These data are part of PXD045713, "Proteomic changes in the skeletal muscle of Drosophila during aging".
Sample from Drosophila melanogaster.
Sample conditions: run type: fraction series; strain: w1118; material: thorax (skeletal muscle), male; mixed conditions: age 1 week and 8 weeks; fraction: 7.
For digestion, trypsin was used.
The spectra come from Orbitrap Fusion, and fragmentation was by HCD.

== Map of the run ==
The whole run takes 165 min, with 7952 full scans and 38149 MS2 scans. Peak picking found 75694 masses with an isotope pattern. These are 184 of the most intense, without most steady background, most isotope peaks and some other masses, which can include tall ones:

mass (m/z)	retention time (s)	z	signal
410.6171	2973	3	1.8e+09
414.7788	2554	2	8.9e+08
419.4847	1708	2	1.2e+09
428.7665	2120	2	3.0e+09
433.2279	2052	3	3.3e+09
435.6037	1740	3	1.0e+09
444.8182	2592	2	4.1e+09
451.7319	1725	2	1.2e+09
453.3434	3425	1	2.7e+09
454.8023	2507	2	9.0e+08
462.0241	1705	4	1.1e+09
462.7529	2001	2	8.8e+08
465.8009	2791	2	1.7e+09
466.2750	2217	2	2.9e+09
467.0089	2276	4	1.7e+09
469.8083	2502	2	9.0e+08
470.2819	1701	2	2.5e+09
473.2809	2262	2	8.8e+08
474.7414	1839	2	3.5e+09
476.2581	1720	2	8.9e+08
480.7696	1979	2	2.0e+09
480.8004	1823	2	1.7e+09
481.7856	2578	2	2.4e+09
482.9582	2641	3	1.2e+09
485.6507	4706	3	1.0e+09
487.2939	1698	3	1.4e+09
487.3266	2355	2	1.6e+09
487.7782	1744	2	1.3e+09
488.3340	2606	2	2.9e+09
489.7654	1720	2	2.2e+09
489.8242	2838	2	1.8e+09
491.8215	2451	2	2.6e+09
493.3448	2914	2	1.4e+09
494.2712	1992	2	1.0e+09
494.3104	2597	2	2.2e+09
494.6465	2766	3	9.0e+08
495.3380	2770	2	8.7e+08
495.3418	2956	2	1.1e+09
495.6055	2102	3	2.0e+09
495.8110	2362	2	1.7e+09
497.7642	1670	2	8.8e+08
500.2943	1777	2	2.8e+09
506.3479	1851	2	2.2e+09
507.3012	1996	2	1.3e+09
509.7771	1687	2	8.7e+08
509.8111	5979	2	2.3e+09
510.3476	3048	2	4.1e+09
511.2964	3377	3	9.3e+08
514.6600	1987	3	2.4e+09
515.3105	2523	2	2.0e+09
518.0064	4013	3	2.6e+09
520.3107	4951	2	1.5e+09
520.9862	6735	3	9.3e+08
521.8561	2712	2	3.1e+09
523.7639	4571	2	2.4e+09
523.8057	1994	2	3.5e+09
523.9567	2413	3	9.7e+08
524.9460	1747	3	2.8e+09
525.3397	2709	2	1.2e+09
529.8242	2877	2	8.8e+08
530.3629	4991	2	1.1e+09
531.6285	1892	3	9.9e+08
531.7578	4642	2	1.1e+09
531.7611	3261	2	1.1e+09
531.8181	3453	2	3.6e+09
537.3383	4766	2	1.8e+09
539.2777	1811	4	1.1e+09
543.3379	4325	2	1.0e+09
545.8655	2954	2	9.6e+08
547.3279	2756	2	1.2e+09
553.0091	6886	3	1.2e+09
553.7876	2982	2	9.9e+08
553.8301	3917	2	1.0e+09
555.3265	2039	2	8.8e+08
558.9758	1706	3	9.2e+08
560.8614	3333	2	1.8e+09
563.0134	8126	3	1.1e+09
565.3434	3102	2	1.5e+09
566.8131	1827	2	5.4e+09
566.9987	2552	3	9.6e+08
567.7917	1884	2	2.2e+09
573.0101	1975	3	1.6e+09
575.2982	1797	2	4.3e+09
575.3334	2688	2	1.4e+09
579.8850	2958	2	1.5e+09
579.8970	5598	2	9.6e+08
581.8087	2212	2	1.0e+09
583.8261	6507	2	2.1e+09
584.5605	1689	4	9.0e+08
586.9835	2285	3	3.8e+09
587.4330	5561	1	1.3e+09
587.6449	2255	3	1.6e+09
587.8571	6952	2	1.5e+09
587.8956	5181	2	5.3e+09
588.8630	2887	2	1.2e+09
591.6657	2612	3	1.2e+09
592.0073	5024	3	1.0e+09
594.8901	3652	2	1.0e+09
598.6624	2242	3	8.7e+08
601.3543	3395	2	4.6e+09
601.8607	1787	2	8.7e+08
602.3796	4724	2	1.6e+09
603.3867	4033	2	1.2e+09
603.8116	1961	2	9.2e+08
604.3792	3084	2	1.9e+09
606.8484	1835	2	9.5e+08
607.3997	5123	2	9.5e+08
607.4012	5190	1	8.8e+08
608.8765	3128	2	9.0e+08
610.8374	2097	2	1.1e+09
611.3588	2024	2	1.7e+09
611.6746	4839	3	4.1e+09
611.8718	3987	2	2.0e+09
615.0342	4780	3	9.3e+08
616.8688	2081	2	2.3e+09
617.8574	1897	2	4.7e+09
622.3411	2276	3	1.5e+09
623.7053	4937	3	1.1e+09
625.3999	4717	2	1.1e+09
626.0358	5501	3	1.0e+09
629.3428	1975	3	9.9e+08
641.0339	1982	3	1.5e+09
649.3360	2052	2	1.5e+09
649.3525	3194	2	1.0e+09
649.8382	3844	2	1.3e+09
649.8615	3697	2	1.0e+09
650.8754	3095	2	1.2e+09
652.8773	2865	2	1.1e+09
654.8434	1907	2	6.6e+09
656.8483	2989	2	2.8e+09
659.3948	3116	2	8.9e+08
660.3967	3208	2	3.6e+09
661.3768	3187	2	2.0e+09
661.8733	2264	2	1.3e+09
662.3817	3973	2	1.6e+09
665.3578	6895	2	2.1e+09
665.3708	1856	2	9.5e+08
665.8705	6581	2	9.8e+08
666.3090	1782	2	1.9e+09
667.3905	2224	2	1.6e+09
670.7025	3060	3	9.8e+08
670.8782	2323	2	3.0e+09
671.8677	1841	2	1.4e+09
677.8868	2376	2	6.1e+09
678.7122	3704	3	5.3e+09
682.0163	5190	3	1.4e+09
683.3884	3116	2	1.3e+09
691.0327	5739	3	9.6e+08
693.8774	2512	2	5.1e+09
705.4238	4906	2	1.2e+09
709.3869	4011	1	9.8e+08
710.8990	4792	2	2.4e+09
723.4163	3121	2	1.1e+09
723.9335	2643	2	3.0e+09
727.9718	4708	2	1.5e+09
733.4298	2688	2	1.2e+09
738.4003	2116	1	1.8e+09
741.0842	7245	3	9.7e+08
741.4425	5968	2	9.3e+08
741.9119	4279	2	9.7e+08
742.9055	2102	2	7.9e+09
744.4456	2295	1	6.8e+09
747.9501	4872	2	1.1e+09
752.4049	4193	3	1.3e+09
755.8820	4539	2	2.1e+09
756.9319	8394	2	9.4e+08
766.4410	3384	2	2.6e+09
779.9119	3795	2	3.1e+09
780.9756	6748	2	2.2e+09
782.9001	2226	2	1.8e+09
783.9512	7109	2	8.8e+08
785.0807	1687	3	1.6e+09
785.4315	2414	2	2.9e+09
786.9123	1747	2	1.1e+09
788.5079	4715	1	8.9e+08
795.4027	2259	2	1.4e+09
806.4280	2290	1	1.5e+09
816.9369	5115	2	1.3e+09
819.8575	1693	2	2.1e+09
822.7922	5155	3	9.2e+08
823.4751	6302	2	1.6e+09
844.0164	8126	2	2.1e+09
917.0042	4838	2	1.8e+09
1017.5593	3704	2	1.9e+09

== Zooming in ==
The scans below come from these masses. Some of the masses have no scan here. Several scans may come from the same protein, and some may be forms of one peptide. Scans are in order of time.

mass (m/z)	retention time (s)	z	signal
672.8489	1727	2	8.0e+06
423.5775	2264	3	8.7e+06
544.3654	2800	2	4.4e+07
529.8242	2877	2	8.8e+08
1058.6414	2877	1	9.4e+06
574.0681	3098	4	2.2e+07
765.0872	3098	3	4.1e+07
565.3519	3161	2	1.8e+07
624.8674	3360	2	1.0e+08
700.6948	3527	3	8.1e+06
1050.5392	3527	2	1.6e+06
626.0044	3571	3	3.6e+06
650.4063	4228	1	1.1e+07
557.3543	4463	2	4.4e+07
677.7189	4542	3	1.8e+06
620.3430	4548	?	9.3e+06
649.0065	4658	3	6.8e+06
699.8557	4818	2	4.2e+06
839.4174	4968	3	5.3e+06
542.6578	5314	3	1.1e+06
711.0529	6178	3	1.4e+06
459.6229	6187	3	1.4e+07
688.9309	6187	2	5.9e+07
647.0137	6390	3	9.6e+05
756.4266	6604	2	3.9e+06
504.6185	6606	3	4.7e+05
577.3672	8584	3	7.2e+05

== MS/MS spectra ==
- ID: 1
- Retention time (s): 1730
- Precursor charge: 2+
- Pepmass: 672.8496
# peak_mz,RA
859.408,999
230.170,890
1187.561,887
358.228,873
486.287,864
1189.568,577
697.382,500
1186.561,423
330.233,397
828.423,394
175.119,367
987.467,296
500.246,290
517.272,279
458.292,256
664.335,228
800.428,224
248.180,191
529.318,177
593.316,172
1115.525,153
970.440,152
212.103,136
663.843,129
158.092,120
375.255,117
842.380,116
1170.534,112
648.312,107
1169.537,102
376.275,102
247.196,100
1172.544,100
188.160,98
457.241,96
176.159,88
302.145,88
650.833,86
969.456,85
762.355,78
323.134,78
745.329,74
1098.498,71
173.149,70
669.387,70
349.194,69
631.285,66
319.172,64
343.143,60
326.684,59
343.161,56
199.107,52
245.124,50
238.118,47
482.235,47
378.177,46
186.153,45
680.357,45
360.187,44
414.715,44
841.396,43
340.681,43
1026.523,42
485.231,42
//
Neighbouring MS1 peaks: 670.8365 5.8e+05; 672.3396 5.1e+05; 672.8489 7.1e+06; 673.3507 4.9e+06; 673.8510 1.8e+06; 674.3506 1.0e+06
Ranking:
1. [TMT6plex]-QQPNMPTGSR (99%)
From: IP11112p (Dmel\CG15546, Q9VA30)
Assignments: 175.119 [y(1)]; 319.172 [y(3)]; 517.272 [y(5)]; 648.312 [y(6)]; 762.355 [y(7)]; 859.408 [y(8)]; 987.467 [y(9)]; 358.228 [b(1)]; 486.287 [b(2)]; 697.382 [b(4)]; 828.423 [b(5)]; 1026.523 [b(7)]; 158.092 [y(1)-17]; 245.124 [y(2)-17]; 302.145 [y(3)-17]; 500.246 [y(5)-17]; 631.285 [y(6)-17]; 745.329 [y(7)-17]; 841.396 [y(8)-18]; 842.380 [y(8)-17]; 969.456 [y(9)-18]; 970.440 [y(9)-17]; 485.231 [y(9)-18^2+]; 680.357 [b(4)-17]; 330.233 [a(1)]; 458.292 [a(2)]; 669.387 [a(4)]; 800.428 [a(5)]; 663.843 [precursor-18^2+]; 664.335 [precursor-17^2+]; 199.107 [internal PT]; 212.103 [internal PN]; 343.143 [internal PNM]; 343.161 [internal PTGS]; 230.170 [tag ion]

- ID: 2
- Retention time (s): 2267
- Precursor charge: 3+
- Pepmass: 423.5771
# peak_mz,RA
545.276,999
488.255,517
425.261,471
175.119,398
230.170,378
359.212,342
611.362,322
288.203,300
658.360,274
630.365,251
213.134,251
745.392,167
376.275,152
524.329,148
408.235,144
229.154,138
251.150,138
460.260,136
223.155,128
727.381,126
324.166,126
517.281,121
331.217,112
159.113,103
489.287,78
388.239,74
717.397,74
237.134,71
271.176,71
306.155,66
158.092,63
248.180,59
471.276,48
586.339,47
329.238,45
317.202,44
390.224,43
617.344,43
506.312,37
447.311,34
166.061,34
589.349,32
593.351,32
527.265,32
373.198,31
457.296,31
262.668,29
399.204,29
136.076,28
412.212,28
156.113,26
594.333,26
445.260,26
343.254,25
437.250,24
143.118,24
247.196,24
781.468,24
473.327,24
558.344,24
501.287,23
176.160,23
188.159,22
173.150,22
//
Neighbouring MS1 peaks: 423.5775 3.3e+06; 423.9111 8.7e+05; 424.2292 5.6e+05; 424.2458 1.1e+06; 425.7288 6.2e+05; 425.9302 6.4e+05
Ranking:
1. [TMT6plex]-EEGLSVHLR (99%)
From: MIP05919p (Dmel\CG4884, Q9VAX9)
Assignments: 175.119 [y(1)]; 288.203 [y(2)]; 425.261 [y(3)]; 213.134 [y(3)^2+]; 524.329 [y(4)]; 262.668 [y(4)^2+]; 611.362 [y(5)]; 781.468 [y(7)]; 359.212 [b(1)]; 488.255 [b(2)]; 545.276 [b(3)]; 658.360 [b(4)]; 745.392 [b(5)]; 158.092 [y(1)-17]; 271.176 [y(2)-17]; 408.235 [y(3)-17]; 593.351 [y(5)-18]; 594.333 [y(5)-17]; 527.265 [b(3)-18]; 727.381 [b(5)-18]; 331.217 [a(1)]; 460.260 [a(2)]; 517.281 [a(3)]; 630.365 [a(4)]; 717.397 [a(5)]; 223.155 [internal HL-28]; 237.134 [internal VH]; 251.150 [internal HL]; 306.155 [internal SVH-18]; 324.166 [internal SVH]; 437.250 [internal LSVH]; 230.170 [tag ion]

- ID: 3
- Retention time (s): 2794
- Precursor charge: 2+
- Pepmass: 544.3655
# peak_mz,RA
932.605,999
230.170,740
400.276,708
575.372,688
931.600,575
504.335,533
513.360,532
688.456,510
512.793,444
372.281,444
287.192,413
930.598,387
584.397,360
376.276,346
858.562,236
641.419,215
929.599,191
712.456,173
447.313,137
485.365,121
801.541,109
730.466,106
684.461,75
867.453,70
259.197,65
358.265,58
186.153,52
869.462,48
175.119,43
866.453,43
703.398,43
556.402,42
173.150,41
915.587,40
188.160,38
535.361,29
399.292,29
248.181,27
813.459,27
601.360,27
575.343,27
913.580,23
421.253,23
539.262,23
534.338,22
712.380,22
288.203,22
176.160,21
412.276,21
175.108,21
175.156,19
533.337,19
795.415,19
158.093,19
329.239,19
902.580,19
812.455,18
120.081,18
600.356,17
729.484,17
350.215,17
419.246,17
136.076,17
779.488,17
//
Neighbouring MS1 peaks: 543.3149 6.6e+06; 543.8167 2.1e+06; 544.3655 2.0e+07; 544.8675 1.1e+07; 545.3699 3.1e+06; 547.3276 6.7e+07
Ranking: not identified

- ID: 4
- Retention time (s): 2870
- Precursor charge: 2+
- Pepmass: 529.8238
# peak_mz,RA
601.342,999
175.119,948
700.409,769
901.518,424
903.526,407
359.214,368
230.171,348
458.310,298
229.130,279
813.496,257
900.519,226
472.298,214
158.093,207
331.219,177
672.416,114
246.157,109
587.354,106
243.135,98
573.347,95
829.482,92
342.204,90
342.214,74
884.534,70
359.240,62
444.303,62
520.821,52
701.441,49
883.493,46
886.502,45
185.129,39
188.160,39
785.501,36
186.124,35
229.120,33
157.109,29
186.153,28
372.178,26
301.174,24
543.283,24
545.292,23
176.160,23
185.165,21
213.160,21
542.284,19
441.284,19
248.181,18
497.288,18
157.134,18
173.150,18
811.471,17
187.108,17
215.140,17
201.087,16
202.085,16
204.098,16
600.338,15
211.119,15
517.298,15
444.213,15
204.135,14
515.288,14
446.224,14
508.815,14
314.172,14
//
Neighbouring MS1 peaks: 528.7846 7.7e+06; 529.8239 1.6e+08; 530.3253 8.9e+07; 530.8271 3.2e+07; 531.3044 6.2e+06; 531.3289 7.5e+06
Ranking:
1. [TMT6plex]-EIEVIAR (99%)
From: Basigin, isoform G (Bsg, Q7KTJ7)
Assignments: 175.119 [y(1)]; 246.157 [y(2)]; 359.240 [y(3)]; 458.310 [y(4)]; 587.354 [y(5)]; 359.214 [b(1)]; 472.298 [b(2)]; 601.342 [b(3)]; 700.409 [b(4)]; 813.496 [b(5)]; 884.534 [b(6)]; 157.109 [y(1)-18]; 158.093 [y(1)-17]; 229.130 [y(2)-17]; 342.214 [y(3)-17]; 441.284 [y(4)-17]; 331.219 [a(1)]; 444.303 [a(2)]; 573.347 [a(3)]; 672.416 [a(4)]; 785.501 [a(5)]; 520.821 [precursor-18^2+]; 157.134 [internal IA-28]; 185.129 [internal IA]; 185.165 [internal VI-28]; 213.160 [internal VI]; 215.140 [internal IE-28]; 229.120 [internal EV]; 243.135 [internal IE]; 342.204 [internal IEV]; 230.171 [tag ion]

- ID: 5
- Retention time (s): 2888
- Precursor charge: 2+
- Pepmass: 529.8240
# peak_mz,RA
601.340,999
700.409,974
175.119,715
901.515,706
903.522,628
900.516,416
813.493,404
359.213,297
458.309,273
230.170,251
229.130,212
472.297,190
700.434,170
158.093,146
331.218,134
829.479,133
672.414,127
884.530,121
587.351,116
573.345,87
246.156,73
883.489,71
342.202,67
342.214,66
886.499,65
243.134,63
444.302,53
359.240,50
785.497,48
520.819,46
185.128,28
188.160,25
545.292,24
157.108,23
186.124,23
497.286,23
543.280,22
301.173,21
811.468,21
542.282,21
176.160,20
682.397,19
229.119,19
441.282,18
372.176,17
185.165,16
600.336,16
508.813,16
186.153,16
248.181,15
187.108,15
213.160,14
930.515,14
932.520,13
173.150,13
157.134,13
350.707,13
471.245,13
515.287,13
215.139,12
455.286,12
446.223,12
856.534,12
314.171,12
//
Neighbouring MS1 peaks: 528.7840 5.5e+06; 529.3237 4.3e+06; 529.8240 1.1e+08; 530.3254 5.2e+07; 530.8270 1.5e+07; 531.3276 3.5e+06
The same precursor as scan 4 and at about the same time. Shared peaks include that scan's b(4), b(5), b(6), y(1), y(2), y(3), y(4) and y(5).
Ranking:
1. [TMT6plex]-EIEVIAR (99%)
From: Basigin, isoform G (Bsg, Q7KTJ7)
Assignments: 175.119 [y(1)]; 246.156 [y(2)]; 359.240 [y(3)]; 458.309 [y(4)]; 587.351 [y(5)]; 700.434 [y(6)]; 359.213 [b(1)]; 472.297 [b(2)]; 601.340 [b(3)]; 700.409 [b(4)]; 813.493 [b(5)]; 884.530 [b(6)]; 157.108 [y(1)-18]; 158.093 [y(1)-17]; 229.130 [y(2)-17]; 342.214 [y(3)-17]; 441.282 [y(4)-17]; 682.397 [b(4)-18]; 331.218 [a(1)]; 444.302 [a(2)]; 573.345 [a(3)]; 672.414 [a(4)]; 785.497 [a(5)]; 856.534 [a(6)]; 520.819 [precursor-18^2+]; 157.134 [internal IA-28]; 185.128 [internal IA]; 185.165 [internal VI-28]; 213.160 [internal VI]; 215.139 [internal IE-28]; 229.119 [internal EV]; 243.134 [internal IE]; 342.202 [internal IEV]; 455.286 [internal IEVI]; 230.170 [tag ion]

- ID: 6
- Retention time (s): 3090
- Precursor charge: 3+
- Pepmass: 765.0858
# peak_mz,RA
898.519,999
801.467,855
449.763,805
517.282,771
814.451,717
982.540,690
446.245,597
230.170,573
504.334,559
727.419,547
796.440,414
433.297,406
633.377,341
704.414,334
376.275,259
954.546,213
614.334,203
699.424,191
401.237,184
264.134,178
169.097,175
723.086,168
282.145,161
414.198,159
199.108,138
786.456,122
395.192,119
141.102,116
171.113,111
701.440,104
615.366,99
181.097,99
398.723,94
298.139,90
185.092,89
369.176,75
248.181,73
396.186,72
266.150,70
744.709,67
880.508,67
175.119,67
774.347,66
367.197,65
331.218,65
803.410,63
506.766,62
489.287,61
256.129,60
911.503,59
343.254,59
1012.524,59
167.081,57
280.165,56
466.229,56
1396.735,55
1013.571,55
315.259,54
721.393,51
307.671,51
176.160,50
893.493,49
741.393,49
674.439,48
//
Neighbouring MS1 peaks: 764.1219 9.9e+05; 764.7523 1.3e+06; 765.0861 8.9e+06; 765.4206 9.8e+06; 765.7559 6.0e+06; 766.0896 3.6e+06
Ranking:
1. [TMT6plex]-TDAPISPAPTTNPPAEAGK[TMT6plex] (99%)
From: Protein dpy-30 homolog (Dpy-30L1, Q9VKQ9)
Assignments: 376.275 [y(1)]; 433.297 [y(2)]; 504.334 [y(3)]; 633.377 [y(4)]; 704.414 [y(5)]; 801.467 [y(6)]; 401.237 [y(6)^2+]; 898.519 [y(7)]; 449.763 [y(7)^2+]; 331.218 [b(1)]; 446.245 [b(2)]; 517.282 [b(3)]; 614.334 [b(4)]; 727.419 [b(5)]; 814.451 [b(6)]; 911.503 [b(7)]; 982.540 [b(8)]; 615.366 [y(4)-18]; 880.508 [y(7)-18]; 796.440 [b(6)-18]; 893.493 [b(7)-18]; 489.287 [a(3)]; 699.424 [a(5)]; 786.456 [a(6)]; 954.546 [a(8)]; 141.102 [internal AP-28]; 167.081 [internal SP-18]; 169.097 [internal AP]; 171.113 [internal PT-28]; 181.097 [internal PT-18]; 185.092 [internal SP]; 199.108 [internal PT]; 256.129 [internal SPA]; 266.150 [internal PAP]; 298.139 [internal PAE]; 367.197 [internal PAPT]; 369.176 [internal PAEA]; 395.192 [internal PPAE]; 414.198 [internal PTTN]; 466.229 [internal PPAEA]; 230.170 [tag ion]

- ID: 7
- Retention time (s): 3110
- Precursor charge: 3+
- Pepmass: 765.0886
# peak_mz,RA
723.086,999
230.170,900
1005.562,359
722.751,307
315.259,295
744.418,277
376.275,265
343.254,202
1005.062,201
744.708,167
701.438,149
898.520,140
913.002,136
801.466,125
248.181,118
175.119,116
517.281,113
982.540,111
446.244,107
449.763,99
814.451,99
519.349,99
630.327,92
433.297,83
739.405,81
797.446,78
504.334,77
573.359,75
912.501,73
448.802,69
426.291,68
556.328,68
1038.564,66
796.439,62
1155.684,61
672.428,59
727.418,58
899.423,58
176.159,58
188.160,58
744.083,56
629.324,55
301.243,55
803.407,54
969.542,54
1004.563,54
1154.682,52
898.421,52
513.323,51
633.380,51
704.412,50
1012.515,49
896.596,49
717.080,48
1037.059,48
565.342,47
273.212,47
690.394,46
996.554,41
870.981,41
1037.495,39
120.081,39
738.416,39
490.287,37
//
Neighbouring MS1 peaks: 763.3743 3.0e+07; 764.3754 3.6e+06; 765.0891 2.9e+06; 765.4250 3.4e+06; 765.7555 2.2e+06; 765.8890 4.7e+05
Same precursor as scan 6 and at about the same time. Shared peaks include scan 6's y(1), y(2), y(3), y(4), y(5), y(6), y(7) and y(7)^2+.
Ranking:
1. [TMT6plex]-TDAPISPAPTTNPPAEAGK[TMT6plex] (99%)
From: Protein dpy-30 homolog (Dpy-30L1, Q9VKQ9)
Assignments: 376.275 [y(1)]; 433.297 [y(2)]; 504.334 [y(3)]; 633.380 [y(4)]; 704.412 [y(5)]; 801.466 [y(6)]; 898.520 [y(7)]; 449.763 [y(7)^2+]; 446.244 [b(2)]; 517.281 [b(3)]; 727.418 [b(5)]; 814.451 [b(6)]; 982.540 [b(8)]; 796.439 [b(6)-18]; 230.170 [tag ion]

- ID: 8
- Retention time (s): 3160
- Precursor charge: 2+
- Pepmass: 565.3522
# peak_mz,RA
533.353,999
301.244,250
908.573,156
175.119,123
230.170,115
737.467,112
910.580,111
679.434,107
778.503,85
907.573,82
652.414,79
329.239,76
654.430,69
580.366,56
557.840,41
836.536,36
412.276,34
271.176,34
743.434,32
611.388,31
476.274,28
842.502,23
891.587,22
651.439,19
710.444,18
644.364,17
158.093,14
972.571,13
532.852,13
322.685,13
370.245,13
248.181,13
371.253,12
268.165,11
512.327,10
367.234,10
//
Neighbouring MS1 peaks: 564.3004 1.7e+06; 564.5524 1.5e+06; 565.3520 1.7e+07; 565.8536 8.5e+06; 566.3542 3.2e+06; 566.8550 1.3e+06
Ranking:
1. [TMT6plex]-VM[Oxidation]PAVVIR (99%)
From: Large ribosomal subunit protein uL14 (RpL23, P48159)
Assignments: 175.119 [y(1)]; 654.430 [y(6)]; 329.239 [b(1)]; 476.274 [b(2)]; 644.364 [b(4)]; 743.434 [b(5)]; 842.502 [b(6)]; 158.093 [y(1)-17]; 271.176 [y(2)-17]; 370.245 [y(3)-17]; 737.467 [y(7)-64]; 412.276 [b(2)-64]; 580.366 [b(4)-64]; 679.434 [b(5)-64]; 778.503 [b(6)-64]; 891.587 [b(7)-64]; 301.244 [a(1)]; 533.353 [precursor-64^2+]; 268.165 [internal PAV]; 367.234 [internal PAVV]; 230.170 [tag ion]

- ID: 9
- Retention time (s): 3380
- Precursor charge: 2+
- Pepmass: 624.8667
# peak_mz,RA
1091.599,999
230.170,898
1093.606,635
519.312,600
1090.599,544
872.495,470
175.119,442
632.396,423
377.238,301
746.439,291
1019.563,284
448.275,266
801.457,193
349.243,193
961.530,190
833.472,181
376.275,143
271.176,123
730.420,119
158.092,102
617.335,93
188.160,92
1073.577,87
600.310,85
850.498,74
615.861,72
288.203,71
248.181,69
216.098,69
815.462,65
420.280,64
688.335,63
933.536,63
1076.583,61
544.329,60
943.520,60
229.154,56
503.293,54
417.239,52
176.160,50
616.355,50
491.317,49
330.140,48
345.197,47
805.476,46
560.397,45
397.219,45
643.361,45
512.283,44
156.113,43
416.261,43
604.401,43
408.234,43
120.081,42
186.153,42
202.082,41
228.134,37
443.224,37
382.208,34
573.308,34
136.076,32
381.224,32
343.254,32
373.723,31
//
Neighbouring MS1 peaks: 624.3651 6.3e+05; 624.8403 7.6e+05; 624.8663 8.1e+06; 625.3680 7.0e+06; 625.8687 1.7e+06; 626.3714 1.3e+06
Ranking:
1. [TMT6plex]-FAAINSQIR (99%)
From: Mediator of RNA polymerase II transcription subunit 27 (MED27, Q9VNG0)
Assignments: 175.119 [y(1)]; 288.203 [y(2)]; 416.261 [y(3)]; 503.293 [y(4)]; 617.335 [y(5)]; 730.420 [y(6)]; 801.457 [y(7)]; 872.495 [y(8)]; 377.238 [b(1)]; 448.275 [b(2)]; 519.312 [b(3)]; 632.396 [b(4)]; 746.439 [b(5)]; 833.472 [b(6)]; 961.530 [b(7)]; 158.092 [y(1)-17]; 271.176 [y(2)-17]; 600.310 [y(5)-17]; 815.462 [b(6)-18]; 943.520 [b(7)-18]; 349.243 [a(1)]; 420.280 [a(2)]; 491.317 [a(3)]; 604.401 [a(4)]; 805.476 [a(6)]; 933.536 [a(7)]; 615.861 [precursor-18^2+]; 616.355 [precursor-17^2+]; 202.082 [internal NS]; 216.098 [internal SQ]; 228.134 [internal IN]; 330.140 [internal NSQ]; 443.224 [internal INSQ]; 120.081 [immonium F]; 230.170 [tag ion]

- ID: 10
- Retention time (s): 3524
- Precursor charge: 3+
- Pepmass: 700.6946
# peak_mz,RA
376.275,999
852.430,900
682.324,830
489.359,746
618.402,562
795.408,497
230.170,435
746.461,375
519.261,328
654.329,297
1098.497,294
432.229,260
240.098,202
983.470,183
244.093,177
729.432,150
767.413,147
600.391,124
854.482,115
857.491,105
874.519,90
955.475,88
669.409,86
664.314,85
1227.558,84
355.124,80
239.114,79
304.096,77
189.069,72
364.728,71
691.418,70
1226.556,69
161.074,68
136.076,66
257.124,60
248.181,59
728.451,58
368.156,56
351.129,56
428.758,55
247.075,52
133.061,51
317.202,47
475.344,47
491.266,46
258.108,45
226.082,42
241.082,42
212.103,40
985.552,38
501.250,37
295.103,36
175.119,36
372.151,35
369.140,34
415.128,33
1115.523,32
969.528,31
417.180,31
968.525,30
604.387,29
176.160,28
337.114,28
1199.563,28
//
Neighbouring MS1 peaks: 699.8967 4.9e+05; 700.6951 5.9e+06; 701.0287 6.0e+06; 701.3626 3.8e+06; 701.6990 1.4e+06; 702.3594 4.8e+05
Ranking:
1. [TMT6plex]-SDSYLGMDQQQELK[TMT6plex] (99%)
From: RE14391p (Sec63, Q9VS57)
Assignments: 376.275 [y(1)]; 489.359 [y(2)]; 618.402 [y(3)]; 746.461 [y(4)]; 874.519 [y(5)]; 317.202 [b(1)]; 432.229 [b(2)]; 519.261 [b(3)]; 682.324 [b(4)]; 795.408 [b(5)]; 852.430 [b(6)]; 983.470 [b(7)]; 1098.497 [b(8)]; 1226.556 [b(9)]; 600.391 [y(3)-18]; 728.451 [y(4)-18]; 729.432 [y(4)-17]; 364.728 [y(4)-18^2+]; 857.491 [y(5)-17]; 428.758 [y(5)-18^2+]; 985.552 [y(6)-17]; 501.250 [b(3)-18]; 664.314 [b(4)-18]; 491.266 [a(3)]; 654.329 [a(4)]; 767.413 [a(5)]; 955.475 [a(7)]; 161.074 [internal GM-28]; 189.069 [internal GM]; 240.098 [internal QE-18]; 244.093 [internal DQ]; 247.075 [internal MD]; 257.124 [internal QQ]; 258.108 [internal QE]; 304.096 [internal GMD]; 372.151 [internal DQQ]; 417.180 [internal LGMD]; 136.076 [immonium Y]; 230.170 [tag ion]; 1227.558 [b(9) isotope]

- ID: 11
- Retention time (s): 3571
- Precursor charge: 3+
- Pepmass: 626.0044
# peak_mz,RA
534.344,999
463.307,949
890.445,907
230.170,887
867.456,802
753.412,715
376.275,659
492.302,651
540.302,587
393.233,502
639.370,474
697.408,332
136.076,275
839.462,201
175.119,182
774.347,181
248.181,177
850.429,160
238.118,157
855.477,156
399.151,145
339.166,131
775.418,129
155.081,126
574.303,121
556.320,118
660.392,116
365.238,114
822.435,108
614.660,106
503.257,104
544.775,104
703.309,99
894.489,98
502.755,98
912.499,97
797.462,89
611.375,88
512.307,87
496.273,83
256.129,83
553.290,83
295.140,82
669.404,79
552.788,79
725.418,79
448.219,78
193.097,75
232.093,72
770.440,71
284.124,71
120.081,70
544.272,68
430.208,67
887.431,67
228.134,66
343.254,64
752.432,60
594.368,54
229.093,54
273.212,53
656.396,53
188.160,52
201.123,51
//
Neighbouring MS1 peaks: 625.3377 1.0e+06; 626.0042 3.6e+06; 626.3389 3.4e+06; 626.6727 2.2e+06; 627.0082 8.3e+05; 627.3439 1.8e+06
Ranking:
1. [TMT6plex]-YFVNNPGTGYASK[TMT6plex] (99%)
From: Accessory gland protein Acp76A (Acp76A, Q9VVW1)
Assignments: 376.275 [y(1)]; 463.307 [y(2)]; 534.344 [y(3)]; 697.408 [y(4)]; 855.477 [y(6)]; 912.499 [y(7)]; 393.233 [b(1)]; 540.302 [b(2)]; 639.370 [b(3)]; 753.412 [b(4)]; 867.456 [b(5)]; 894.489 [y(7)-18]; 496.273 [y(8)-18^2+]; 553.290 [y(9)-18^2+]; 850.429 [b(5)-17]; 365.238 [a(1)]; 512.307 [a(2)]; 611.375 [a(3)]; 725.418 [a(4)]; 839.462 [a(5)]; 155.081 [internal PG]; 229.093 [internal NN]; 238.118 [internal PGT-18]; 256.129 [internal PGT]; 120.081 [immonium F]; 136.076 [immonium Y]; 230.170 [tag ion]

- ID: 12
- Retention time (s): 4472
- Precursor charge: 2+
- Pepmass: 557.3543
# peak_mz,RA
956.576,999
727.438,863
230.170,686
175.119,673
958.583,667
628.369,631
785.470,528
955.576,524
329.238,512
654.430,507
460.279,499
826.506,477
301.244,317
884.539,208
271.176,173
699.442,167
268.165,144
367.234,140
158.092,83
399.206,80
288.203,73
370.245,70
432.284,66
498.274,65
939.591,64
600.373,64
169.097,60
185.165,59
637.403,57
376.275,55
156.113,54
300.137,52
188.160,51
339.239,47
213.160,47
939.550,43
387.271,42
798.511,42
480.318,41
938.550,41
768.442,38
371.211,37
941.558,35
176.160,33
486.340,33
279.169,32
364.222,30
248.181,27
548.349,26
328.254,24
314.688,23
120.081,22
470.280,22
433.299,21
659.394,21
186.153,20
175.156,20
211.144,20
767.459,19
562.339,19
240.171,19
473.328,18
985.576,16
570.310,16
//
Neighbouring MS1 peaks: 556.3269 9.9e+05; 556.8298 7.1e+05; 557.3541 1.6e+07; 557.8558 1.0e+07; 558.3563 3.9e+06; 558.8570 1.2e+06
Relative to scan 8, the neutral mass is about 16.00 Da lighter. Shared peaks include scan 8's b(1), y(1) and y(6). Shifted by that mass: scan 8's b(2) to 460.279, b(4) to 628.369, b(5) to 727.438, b(6) to 826.506.
Ranking:
1. [TMT6plex]-VMPAVVIR (99%)
From: Large ribosomal subunit protein uL14 (RpL23, P48159)
Assignments: 175.119 [y(1)]; 288.203 [y(2)]; 387.271 [y(3)]; 486.340 [y(4)]; 654.430 [y(6)]; 785.470 [y(7)]; 329.238 [b(1)]; 460.279 [b(2)]; 628.369 [b(4)]; 727.438 [b(5)]; 826.506 [b(6)]; 939.591 [b(7)]; 158.092 [y(1)-17]; 271.176 [y(2)-17]; 370.245 [y(3)-17]; 637.403 [y(6)-17]; 768.442 [y(7)-17]; 301.244 [a(1)]; 432.284 [a(2)]; 600.373 [a(4)]; 699.442 [a(5)]; 798.511 [a(6)]; 548.349 [precursor-18^2+]; 169.097 [internal PA]; 185.165 [internal VI-28]; 213.160 [internal VI]; 268.165 [internal PAV]; 300.137 [internal MPA]; 367.234 [internal PAVV]; 399.206 [internal MPAV]; 480.318 [internal PAVVI]; 230.170 [tag ion]

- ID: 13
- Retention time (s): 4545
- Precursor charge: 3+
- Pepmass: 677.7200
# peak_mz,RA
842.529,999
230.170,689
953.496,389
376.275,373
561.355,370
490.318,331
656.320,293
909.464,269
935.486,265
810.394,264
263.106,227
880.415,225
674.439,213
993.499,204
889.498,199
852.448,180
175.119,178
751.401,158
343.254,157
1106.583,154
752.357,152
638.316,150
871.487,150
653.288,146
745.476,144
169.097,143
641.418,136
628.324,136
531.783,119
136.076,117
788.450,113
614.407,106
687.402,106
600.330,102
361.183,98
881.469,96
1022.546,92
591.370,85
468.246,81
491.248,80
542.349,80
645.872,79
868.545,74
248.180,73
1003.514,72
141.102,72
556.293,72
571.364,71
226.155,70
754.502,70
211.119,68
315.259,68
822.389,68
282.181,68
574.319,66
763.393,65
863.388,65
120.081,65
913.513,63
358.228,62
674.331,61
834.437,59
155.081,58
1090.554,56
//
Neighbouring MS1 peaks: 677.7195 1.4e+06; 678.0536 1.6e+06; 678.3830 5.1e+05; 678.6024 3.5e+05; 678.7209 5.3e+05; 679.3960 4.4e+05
Ranking:
1. [TMT6plex]-NM[Oxidation]FLTTHVPALANK[TMT6plex] (99%)
From: HL04814p (slf, Q8SZK9)
Assignments: 376.275 [y(1)]; 490.318 [y(2)]; 561.355 [y(3)]; 674.439 [y(4)]; 745.476 [y(5)]; 842.529 [y(6)]; 491.248 [b(2)]; 638.316 [b(3)]; 751.401 [b(4)]; 852.448 [b(5)]; 953.496 [b(6)]; 1090.554 [b(7)]; 574.319 [b(3)-64]; 687.402 [b(4)-64]; 788.450 [b(5)-64]; 834.437 [b(5)-18]; 889.498 [b(6)-64]; 935.486 [b(6)-18]; 282.181 [internal PAL]; 120.081 [immonium F]; 230.170 [tag ion]

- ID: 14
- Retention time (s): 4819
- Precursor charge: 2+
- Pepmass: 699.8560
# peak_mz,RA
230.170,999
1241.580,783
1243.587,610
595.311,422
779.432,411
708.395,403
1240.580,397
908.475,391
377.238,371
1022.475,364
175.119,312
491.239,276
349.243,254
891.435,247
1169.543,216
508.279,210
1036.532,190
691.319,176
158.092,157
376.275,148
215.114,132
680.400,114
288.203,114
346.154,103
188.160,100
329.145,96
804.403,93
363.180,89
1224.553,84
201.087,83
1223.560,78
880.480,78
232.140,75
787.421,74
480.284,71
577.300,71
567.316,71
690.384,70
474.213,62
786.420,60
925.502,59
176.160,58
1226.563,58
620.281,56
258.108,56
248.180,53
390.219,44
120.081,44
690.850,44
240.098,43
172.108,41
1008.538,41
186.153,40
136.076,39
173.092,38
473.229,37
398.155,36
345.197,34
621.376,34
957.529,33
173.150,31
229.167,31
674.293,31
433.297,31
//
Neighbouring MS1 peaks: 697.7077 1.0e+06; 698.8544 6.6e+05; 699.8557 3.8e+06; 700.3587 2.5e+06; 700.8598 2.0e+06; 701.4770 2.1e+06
Ranking:
1. [TMT6plex]-FMSIAEQMGR (99%)
From: RE08455p (CG4752, Q8MS45)
Assignments: 175.119 [y(1)]; 232.140 [y(2)]; 363.180 [y(3)]; 491.239 [y(4)]; 620.281 [y(5)]; 691.319 [y(6)]; 804.403 [y(7)]; 891.435 [y(8)]; 1022.475 [y(9)]; 377.238 [b(1)]; 508.279 [b(2)]; 595.311 [b(3)]; 708.395 [b(4)]; 779.432 [b(5)]; 908.475 [b(6)]; 1036.532 [b(7)]; 158.092 [y(1)-17]; 215.114 [y(2)-17]; 346.154 [y(3)-17]; 473.229 [y(4)-18]; 474.213 [y(4)-17]; 674.293 [y(6)-17]; 577.300 [b(3)-18]; 690.384 [b(4)-18]; 349.243 [a(1)]; 480.284 [a(2)]; 567.316 [a(3)]; 680.400 [a(4)]; 880.480 [a(6)]; 1008.538 [a(7)]; 690.850 [precursor-18^2+]; 173.092 [internal AE-28]; 201.087 [internal AE]; 240.098 [internal EQ-18]; 258.108 [internal EQ]; 329.145 [internal AEQ]; 120.081 [immonium F]; 230.170 [tag ion]

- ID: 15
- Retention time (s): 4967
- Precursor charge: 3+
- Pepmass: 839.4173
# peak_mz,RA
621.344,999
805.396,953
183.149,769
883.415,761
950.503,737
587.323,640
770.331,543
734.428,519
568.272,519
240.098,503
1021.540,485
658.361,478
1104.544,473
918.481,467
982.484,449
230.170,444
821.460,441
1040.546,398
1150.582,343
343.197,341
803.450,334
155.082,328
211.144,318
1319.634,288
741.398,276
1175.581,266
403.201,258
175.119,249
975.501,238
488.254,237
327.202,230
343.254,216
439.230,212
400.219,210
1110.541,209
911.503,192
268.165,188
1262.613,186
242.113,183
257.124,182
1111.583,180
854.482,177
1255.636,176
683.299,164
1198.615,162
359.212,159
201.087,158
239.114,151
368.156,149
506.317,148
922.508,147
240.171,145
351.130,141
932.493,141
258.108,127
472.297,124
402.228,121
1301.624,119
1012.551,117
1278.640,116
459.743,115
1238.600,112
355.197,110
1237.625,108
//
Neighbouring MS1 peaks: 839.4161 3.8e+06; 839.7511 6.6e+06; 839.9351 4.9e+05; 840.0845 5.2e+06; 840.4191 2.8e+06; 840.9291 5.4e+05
Ranking:
1. [TMT6plex]-LYDLSEAEQQQVLSDEYTR (99%)
From: Carbohydrate sulfotransferase (C4st, Q9VJG5)
Assignments: 175.119 [y(1)]; 439.230 [y(3)]; 568.272 [y(4)]; 683.299 [y(5)]; 770.331 [y(6)]; 883.415 [y(7)]; 982.484 [y(8)]; 1110.541 [y(9)]; 1238.600 [y(10)]; 343.254 [b(1)]; 506.317 [b(2)]; 621.344 [b(3)]; 734.428 [b(4)]; 821.460 [b(5)]; 950.503 [b(6)]; 1021.540 [b(7)]; 1150.582 [b(8)]; 1278.640 [b(9)]; 803.450 [b(5)-18]; 932.493 [b(6)-18]; 922.508 [a(6)]; 230.170 [tag ion]

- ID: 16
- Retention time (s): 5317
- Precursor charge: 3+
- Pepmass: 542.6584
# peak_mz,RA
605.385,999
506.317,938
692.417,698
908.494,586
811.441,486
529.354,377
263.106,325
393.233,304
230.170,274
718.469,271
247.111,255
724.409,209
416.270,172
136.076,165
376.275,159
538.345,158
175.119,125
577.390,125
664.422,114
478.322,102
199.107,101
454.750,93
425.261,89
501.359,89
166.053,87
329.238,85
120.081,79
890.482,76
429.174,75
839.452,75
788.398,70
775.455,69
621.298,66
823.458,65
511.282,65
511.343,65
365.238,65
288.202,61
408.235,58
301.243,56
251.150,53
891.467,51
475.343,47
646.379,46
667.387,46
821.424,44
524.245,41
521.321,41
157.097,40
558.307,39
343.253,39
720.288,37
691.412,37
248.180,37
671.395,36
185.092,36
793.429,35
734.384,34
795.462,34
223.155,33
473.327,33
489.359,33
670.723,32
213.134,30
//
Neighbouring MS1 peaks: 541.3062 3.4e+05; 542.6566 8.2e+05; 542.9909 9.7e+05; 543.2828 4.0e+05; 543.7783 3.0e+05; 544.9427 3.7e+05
Ranking:
1. [TMT6plex]-YLVLPSGELHIR (99%)
From: Cell adhesion molecule Dscam1 (Dscam1, Q0E9H9)
Assignments: 175.119 [y(1)]; 288.202 [y(2)]; 425.261 [y(3)]; 213.134 [y(3)^2+]; 538.345 [y(4)]; 667.387 [y(5)]; 724.409 [y(6)]; 811.441 [y(7)]; 908.494 [y(8)]; 454.750 [y(8)^2+]; 393.233 [b(1)]; 506.317 [b(2)]; 605.385 [b(3)]; 718.469 [b(4)]; 408.235 [y(3)-17]; 521.321 [y(4)-17]; 793.429 [y(7)-18]; 890.482 [y(8)-18]; 891.467 [y(8)-17]; 365.238 [a(1)]; 478.322 [a(2)]; 577.390 [a(3)]; 157.097 [internal PS-28]; 185.092 [internal PS]; 223.155 [internal LH-28]; 251.150 [internal LH]; 621.298 [internal PSGELH]; 136.076 [immonium Y]; 230.170 [tag ion]

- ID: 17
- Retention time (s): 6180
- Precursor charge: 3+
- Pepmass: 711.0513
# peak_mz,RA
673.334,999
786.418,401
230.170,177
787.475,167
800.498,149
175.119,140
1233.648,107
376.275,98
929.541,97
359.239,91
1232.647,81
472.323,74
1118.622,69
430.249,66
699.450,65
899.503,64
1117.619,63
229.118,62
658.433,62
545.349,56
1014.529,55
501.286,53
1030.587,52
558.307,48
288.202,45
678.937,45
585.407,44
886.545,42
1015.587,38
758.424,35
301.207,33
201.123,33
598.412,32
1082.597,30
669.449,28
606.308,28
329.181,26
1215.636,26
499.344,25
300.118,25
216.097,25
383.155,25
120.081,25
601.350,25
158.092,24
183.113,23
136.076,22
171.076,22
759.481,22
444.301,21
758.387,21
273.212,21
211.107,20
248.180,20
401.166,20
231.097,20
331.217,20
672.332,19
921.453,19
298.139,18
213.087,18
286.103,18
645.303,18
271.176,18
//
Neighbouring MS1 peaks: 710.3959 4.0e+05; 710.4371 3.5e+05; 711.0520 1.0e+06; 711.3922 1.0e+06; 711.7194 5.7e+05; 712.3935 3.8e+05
Ranking:
1. [TMT6plex]-AEAGDIIDSTETNLIALR (99%)
From: Pre-mRNA-splicing factor CWC22 homolog (ncm, Q9VJ87)
Assignments: 175.119 [y(1)]; 288.202 [y(2)]; 359.239 [y(3)]; 472.323 [y(4)]; 585.407 [y(5)]; 699.450 [y(6)]; 800.498 [y(7)]; 929.541 [y(8)]; 1030.587 [y(9)]; 1117.619 [y(10)]; 1232.647 [y(11)]; 301.207 [b(1)]; 430.249 [b(2)]; 501.286 [b(3)]; 558.307 [b(4)]; 673.334 [b(5)]; 786.418 [b(6)]; 899.503 [b(7)]; 1014.529 [b(8)]; 158.092 [y(1)-17]; 271.176 [y(2)-17]; 273.212 [a(1)]; 758.424 [a(6)]; 201.123 [internal DI-28]; 213.087 [internal TE-18]; 216.097 [internal TN]; 229.118 [internal DI]; 231.097 [internal TE]; 329.181 [internal TNL]; 230.170 [tag ion]; 1118.622 [y(10) isotope]; 1233.648 [y(11) isotope]

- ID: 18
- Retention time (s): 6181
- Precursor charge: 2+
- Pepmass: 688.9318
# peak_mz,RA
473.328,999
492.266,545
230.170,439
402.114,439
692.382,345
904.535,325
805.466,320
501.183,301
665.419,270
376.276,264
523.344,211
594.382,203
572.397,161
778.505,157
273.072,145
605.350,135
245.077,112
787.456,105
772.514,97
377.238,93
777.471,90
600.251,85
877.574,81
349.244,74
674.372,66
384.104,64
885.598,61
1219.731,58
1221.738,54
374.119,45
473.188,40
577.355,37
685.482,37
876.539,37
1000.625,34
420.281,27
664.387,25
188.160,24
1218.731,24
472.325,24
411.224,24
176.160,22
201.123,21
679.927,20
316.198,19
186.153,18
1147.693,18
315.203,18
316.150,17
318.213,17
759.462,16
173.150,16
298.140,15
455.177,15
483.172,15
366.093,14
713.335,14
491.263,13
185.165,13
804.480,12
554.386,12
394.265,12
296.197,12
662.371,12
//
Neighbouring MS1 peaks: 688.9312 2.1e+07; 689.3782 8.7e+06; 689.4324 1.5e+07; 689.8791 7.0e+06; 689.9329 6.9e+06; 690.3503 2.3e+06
Ranking:
1. [TMT6plex]-FDISIVPK[TMT6plex] (99%)
From: Coatomer subunit gamma (gammaCOP, Q8I0G5)
Assignments: 376.276 [y(1)]; 473.328 [y(2)]; 572.397 [y(3)]; 685.482 [y(4)]; 772.514 [y(5)]; 885.598 [y(6)]; 1000.625 [y(7)]; 377.238 [b(1)]; 492.266 [b(2)]; 605.350 [b(3)]; 692.382 [b(4)]; 805.466 [b(5)]; 904.535 [b(6)]; 554.386 [y(3)-18]; 674.372 [b(4)-18]; 787.456 [b(5)-18]; 349.244 [a(1)]; 577.355 [a(3)]; 664.387 [a(4)]; 777.471 [a(5)]; 876.539 [a(6)]; 679.927 [precursor-18^2+]; 201.123 [internal IS]; 298.140 [internal DIS-18]; 316.150 [internal DIS]; 230.170 [tag ion]

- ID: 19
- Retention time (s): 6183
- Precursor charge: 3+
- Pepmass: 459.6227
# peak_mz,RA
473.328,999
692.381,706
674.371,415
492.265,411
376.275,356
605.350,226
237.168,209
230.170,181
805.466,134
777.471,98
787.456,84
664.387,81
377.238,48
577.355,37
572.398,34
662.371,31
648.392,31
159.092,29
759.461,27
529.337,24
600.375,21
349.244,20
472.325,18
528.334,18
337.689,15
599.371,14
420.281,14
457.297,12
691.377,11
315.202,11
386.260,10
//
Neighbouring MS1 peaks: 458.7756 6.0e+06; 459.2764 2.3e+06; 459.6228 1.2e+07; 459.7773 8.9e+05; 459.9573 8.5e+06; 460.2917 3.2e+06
The same neutral mass as scan 18, at another charge and at about the same time. Shared peaks include scan 18's b(1), b(2), b(3), b(4), b(5), y(1), y(2) and y(3).
Ranking:
1. [TMT6plex]-FDISIVPK[TMT6plex] (99%)
From: Coatomer subunit gamma (gammaCOP, Q8I0G5)
Assignments: 376.275 [y(1)]; 473.328 [y(2)]; 237.168 [y(2)^2+]; 572.398 [y(3)]; 377.238 [b(1)]; 492.265 [b(2)]; 605.350 [b(3)]; 692.381 [b(4)]; 805.466 [b(5)]; 674.371 [b(4)-18]; 787.456 [b(5)-18]; 349.244 [a(1)]; 577.355 [a(3)]; 664.387 [a(4)]; 777.471 [a(5)]; 230.170 [tag ion]

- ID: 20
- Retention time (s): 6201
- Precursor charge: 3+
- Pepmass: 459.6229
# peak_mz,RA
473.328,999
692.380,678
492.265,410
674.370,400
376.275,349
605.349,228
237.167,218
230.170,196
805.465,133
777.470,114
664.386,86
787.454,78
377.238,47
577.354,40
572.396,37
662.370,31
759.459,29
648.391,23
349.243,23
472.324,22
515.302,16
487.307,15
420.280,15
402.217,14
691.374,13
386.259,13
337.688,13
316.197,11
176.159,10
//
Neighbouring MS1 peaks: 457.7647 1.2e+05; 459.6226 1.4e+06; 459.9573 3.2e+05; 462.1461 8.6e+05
The same precursor as scan 19 and at about the same time. The peaks in common include scan 19's b(2), b(3), b(4), b(5), y(1), y(2), y(2)^2+ and y(3).
Ranking:
1. [TMT6plex]-FDISIVPK[TMT6plex] (99%)
From: Coatomer subunit gamma (gammaCOP, Q8I0G5)
Assignments: 376.275 [y(1)]; 473.328 [y(2)]; 237.167 [y(2)^2+]; 572.396 [y(3)]; 377.238 [b(1)]; 492.265 [b(2)]; 605.349 [b(3)]; 692.380 [b(4)]; 805.465 [b(5)]; 674.370 [b(4)-18]; 787.454 [b(5)-18]; 349.243 [a(1)]; 577.354 [a(3)]; 664.386 [a(4)]; 777.470 [a(5)]; 230.170 [tag ion]

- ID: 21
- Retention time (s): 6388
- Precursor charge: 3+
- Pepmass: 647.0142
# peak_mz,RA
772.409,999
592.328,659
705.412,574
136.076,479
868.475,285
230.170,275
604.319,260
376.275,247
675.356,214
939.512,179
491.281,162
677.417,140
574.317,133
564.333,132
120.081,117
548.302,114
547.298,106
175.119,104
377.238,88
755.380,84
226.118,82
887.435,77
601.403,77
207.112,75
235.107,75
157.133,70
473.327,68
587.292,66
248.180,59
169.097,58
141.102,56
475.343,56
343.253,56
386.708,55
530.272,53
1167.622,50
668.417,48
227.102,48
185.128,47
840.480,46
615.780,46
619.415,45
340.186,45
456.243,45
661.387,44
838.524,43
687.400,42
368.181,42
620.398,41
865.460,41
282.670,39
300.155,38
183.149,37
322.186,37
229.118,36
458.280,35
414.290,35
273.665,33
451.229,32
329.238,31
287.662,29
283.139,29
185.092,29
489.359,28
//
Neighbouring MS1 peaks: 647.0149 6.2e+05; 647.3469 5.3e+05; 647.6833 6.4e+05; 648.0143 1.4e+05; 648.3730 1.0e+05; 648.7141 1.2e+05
Ranking:
1. [TMT6plex]-FNTIYALDPAGPQFR (99%)
From: RH13166p (CG31686, Q9VQ96)
Assignments: 175.119 [y(1)]; 322.186 [y(2)]; 547.298 [y(4)]; 604.319 [y(5)]; 675.356 [y(6)]; 772.409 [y(7)]; 386.708 [y(7)^2+]; 887.435 [y(8)]; 377.238 [b(1)]; 491.281 [b(2)]; 592.328 [b(3)]; 705.412 [b(4)]; 868.475 [b(5)]; 939.512 [b(6)]; 1167.622 [b(8)]; 530.272 [y(4)-17]; 587.292 [y(5)-17]; 755.380 [y(7)-17]; 574.317 [b(3)-18]; 687.400 [b(4)-18]; 564.333 [a(3)]; 677.417 [a(4)]; 840.480 [a(5)]; 141.102 [internal PA-28]; 157.133 [internal AL-28]; 169.097 [internal PA]; 185.128 [internal AL]; 207.112 [internal YA-28]; 226.118 [internal PQ]; 229.118 [internal LD]; 235.107 [internal YA]; 283.139 [internal GPQ]; 300.155 [internal ALD]; 451.229 [internal PAGPQ]; 120.081 [immonium F]; 136.076 [immonium Y]; 230.170 [tag ion]

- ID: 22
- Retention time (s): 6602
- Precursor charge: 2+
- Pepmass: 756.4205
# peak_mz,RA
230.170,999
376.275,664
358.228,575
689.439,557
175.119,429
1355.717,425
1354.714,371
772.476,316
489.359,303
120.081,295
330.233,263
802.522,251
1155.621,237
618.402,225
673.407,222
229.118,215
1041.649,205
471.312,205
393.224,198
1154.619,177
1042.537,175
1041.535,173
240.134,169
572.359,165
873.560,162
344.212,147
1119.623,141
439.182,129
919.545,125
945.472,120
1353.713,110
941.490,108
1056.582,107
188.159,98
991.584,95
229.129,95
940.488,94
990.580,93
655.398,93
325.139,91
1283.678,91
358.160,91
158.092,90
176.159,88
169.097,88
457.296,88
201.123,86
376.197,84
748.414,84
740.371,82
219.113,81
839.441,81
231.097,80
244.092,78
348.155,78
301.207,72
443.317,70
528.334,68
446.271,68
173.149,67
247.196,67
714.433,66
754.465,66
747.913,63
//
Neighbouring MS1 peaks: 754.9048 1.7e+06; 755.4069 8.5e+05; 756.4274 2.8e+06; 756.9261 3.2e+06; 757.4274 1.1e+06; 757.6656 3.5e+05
Ranking:
1. [TMT6plex]-QLTTVFAEFAR (90%)
From: Receptor protein-tyrosine kinase (Egfr, Q8MLW0)
Assignments: 175.119 [y(1)]; 393.224 [y(3)]; 740.371 [y(6)]; 839.441 [y(7)]; 940.488 [y(8)]; 1041.535 [y(9)]; 1154.619 [y(10)]; 358.228 [b(1)]; 471.312 [b(2)]; 572.359 [b(3)]; 673.407 [b(4)]; 772.476 [b(5)]; 919.545 [b(6)]; 990.580 [b(7)]; 1119.623 [b(8)]; 158.092 [y(1)-17]; 229.129 [y(2)-17]; 376.197 [y(3)-17]; 655.398 [b(4)-18]; 754.465 [b(5)-18]; 330.233 [a(1)]; 443.317 [a(2)]; 747.913 [precursor-17^2+]; 348.155 [internal FAE]; 120.081 [immonium F]; 230.170 [tag ion]; 748.414 [precursor-17^2+ isotope]; 941.490 [y(8) isotope]; 991.584 [b(7) isotope]; 1042.537 [y(9) isotope]; 1155.621 [y(10) isotope]

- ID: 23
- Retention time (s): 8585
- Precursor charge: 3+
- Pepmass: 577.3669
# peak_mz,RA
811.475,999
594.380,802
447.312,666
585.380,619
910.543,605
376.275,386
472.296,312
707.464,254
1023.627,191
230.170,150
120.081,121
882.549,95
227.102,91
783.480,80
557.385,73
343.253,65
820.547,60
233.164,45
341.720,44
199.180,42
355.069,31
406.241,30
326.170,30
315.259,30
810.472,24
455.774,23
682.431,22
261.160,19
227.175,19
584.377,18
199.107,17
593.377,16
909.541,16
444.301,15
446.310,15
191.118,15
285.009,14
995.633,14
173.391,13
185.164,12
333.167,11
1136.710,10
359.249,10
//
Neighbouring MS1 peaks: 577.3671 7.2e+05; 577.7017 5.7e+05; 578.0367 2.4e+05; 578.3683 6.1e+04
Ranking:
1. [TMT6plex]-IEIPEVLLFAK[TMT6plex] (99%)
From: Guanine nucleotide-releasing factor 2 (C3G, O77086)
Assignments: 376.275 [y(1)]; 447.312 [y(2)]; 594.380 [y(3)]; 707.464 [y(4)]; 820.547 [y(5)]; 343.253 [b(1)]; 472.296 [b(2)]; 585.380 [b(3)]; 682.431 [b(4)]; 811.475 [b(5)]; 910.543 [b(6)]; 1023.627 [b(7)]; 1136.710 [b(8)]; 359.249 [y(1)-17]; 315.259 [a(1)]; 444.301 [a(2)]; 557.385 [a(3)]; 783.480 [a(5)]; 882.549 [a(6)]; 995.633 [a(7)]; 199.107 [internal PE-28]; 199.180 [internal LL-28]; 227.102 [internal PE]; 227.175 [internal LL]; 233.164 [internal LF-28]; 261.160 [internal LF]; 326.170 [internal PEV]; 120.081 [immonium F]; 230.170 [tag ion]

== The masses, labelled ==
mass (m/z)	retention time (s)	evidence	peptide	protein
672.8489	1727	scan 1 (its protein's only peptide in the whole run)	[TMT6plex]-QQPNMPTGSR	IP11112p (Q9VA30) (rests on one peptide)
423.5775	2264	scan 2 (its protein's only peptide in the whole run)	[TMT6plex]-EEGLSVHLR	MIP05919p (Q9VAX9) (rests on one peptide)
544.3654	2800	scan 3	unlabelled	-
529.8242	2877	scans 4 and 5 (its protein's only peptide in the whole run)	[TMT6plex]-EIEVIAR	Bsg (rests on one peptide)
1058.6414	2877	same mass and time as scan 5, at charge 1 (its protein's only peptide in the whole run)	[TMT6plex]-EIEVIAR	Bsg (rests on one peptide)
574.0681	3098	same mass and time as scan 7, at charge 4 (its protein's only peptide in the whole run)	[TMT6plex]-TDAPISPAPTTNPPAEAGK[TMT6plex]	Dpy-30L1 (rests on one peptide)
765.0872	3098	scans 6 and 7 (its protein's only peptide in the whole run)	[TMT6plex]-TDAPISPAPTTNPPAEAGK[TMT6plex]	Dpy-30L1 (rests on one peptide)
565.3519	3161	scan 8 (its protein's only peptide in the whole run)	[TMT6plex]-VM[Oxidation]PAVVIR	RpL23 (rests on one peptide)
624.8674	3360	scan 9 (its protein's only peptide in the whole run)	[TMT6plex]-FAAINSQIR	MED27 (rests on one peptide)
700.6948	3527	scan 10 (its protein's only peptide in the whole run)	[TMT6plex]-SDSYLGMDQQQELK[TMT6plex]	Sec63 (rests on one peptide)
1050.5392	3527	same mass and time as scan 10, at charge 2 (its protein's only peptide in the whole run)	[TMT6plex]-SDSYLGMDQQQELK[TMT6plex]	Sec63 (rests on one peptide)
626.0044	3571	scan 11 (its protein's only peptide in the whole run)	[TMT6plex]-YFVNNPGTGYASK[TMT6plex]	Acp76A (rests on one peptide)
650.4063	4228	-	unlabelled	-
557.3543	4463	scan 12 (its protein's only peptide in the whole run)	[TMT6plex]-VMPAVVIR	RpL23 (rests on one peptide)
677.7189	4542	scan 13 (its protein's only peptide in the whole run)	[TMT6plex]-NM[Oxidation]FLTTHVPALANK[TMT6plex]	slf (rests on one peptide)
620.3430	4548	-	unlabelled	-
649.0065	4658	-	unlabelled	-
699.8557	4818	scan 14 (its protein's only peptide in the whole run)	[TMT6plex]-FMSIAEQMGR	RE08455p (Q8MS45) (rests on one peptide)
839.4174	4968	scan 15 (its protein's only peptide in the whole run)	[TMT6plex]-LYDLSEAEQQQVLSDEYTR	C4st (rests on one peptide)
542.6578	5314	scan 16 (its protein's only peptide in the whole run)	[TMT6plex]-YLVLPSGELHIR	Dscam1 (rests on one peptide)
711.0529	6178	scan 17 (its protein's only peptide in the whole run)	[TMT6plex]-AEAGDIIDSTETNLIALR	ncm (rests on one peptide)
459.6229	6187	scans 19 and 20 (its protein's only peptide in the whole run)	[TMT6plex]-FDISIVPK[TMT6plex]	gammaCOP (rests on one peptide)
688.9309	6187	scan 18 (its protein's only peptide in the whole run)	[TMT6plex]-FDISIVPK[TMT6plex]	gammaCOP (rests on one peptide)
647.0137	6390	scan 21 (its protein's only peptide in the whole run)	[TMT6plex]-FNTIYALDPAGPQFR	RH13166p (Q9VQ96) (rests on one peptide)
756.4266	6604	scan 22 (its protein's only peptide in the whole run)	[TMT6plex]-QLTTVFAEFAR	Egfr (rests on one peptide)
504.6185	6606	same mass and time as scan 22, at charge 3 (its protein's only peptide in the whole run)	[TMT6plex]-QLTTVFAEFAR	Egfr (rests on one peptide)
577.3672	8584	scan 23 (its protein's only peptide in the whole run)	[TMT6plex]-IEIPEVLLFAK[TMT6plex]	C3G (rests on one peptide)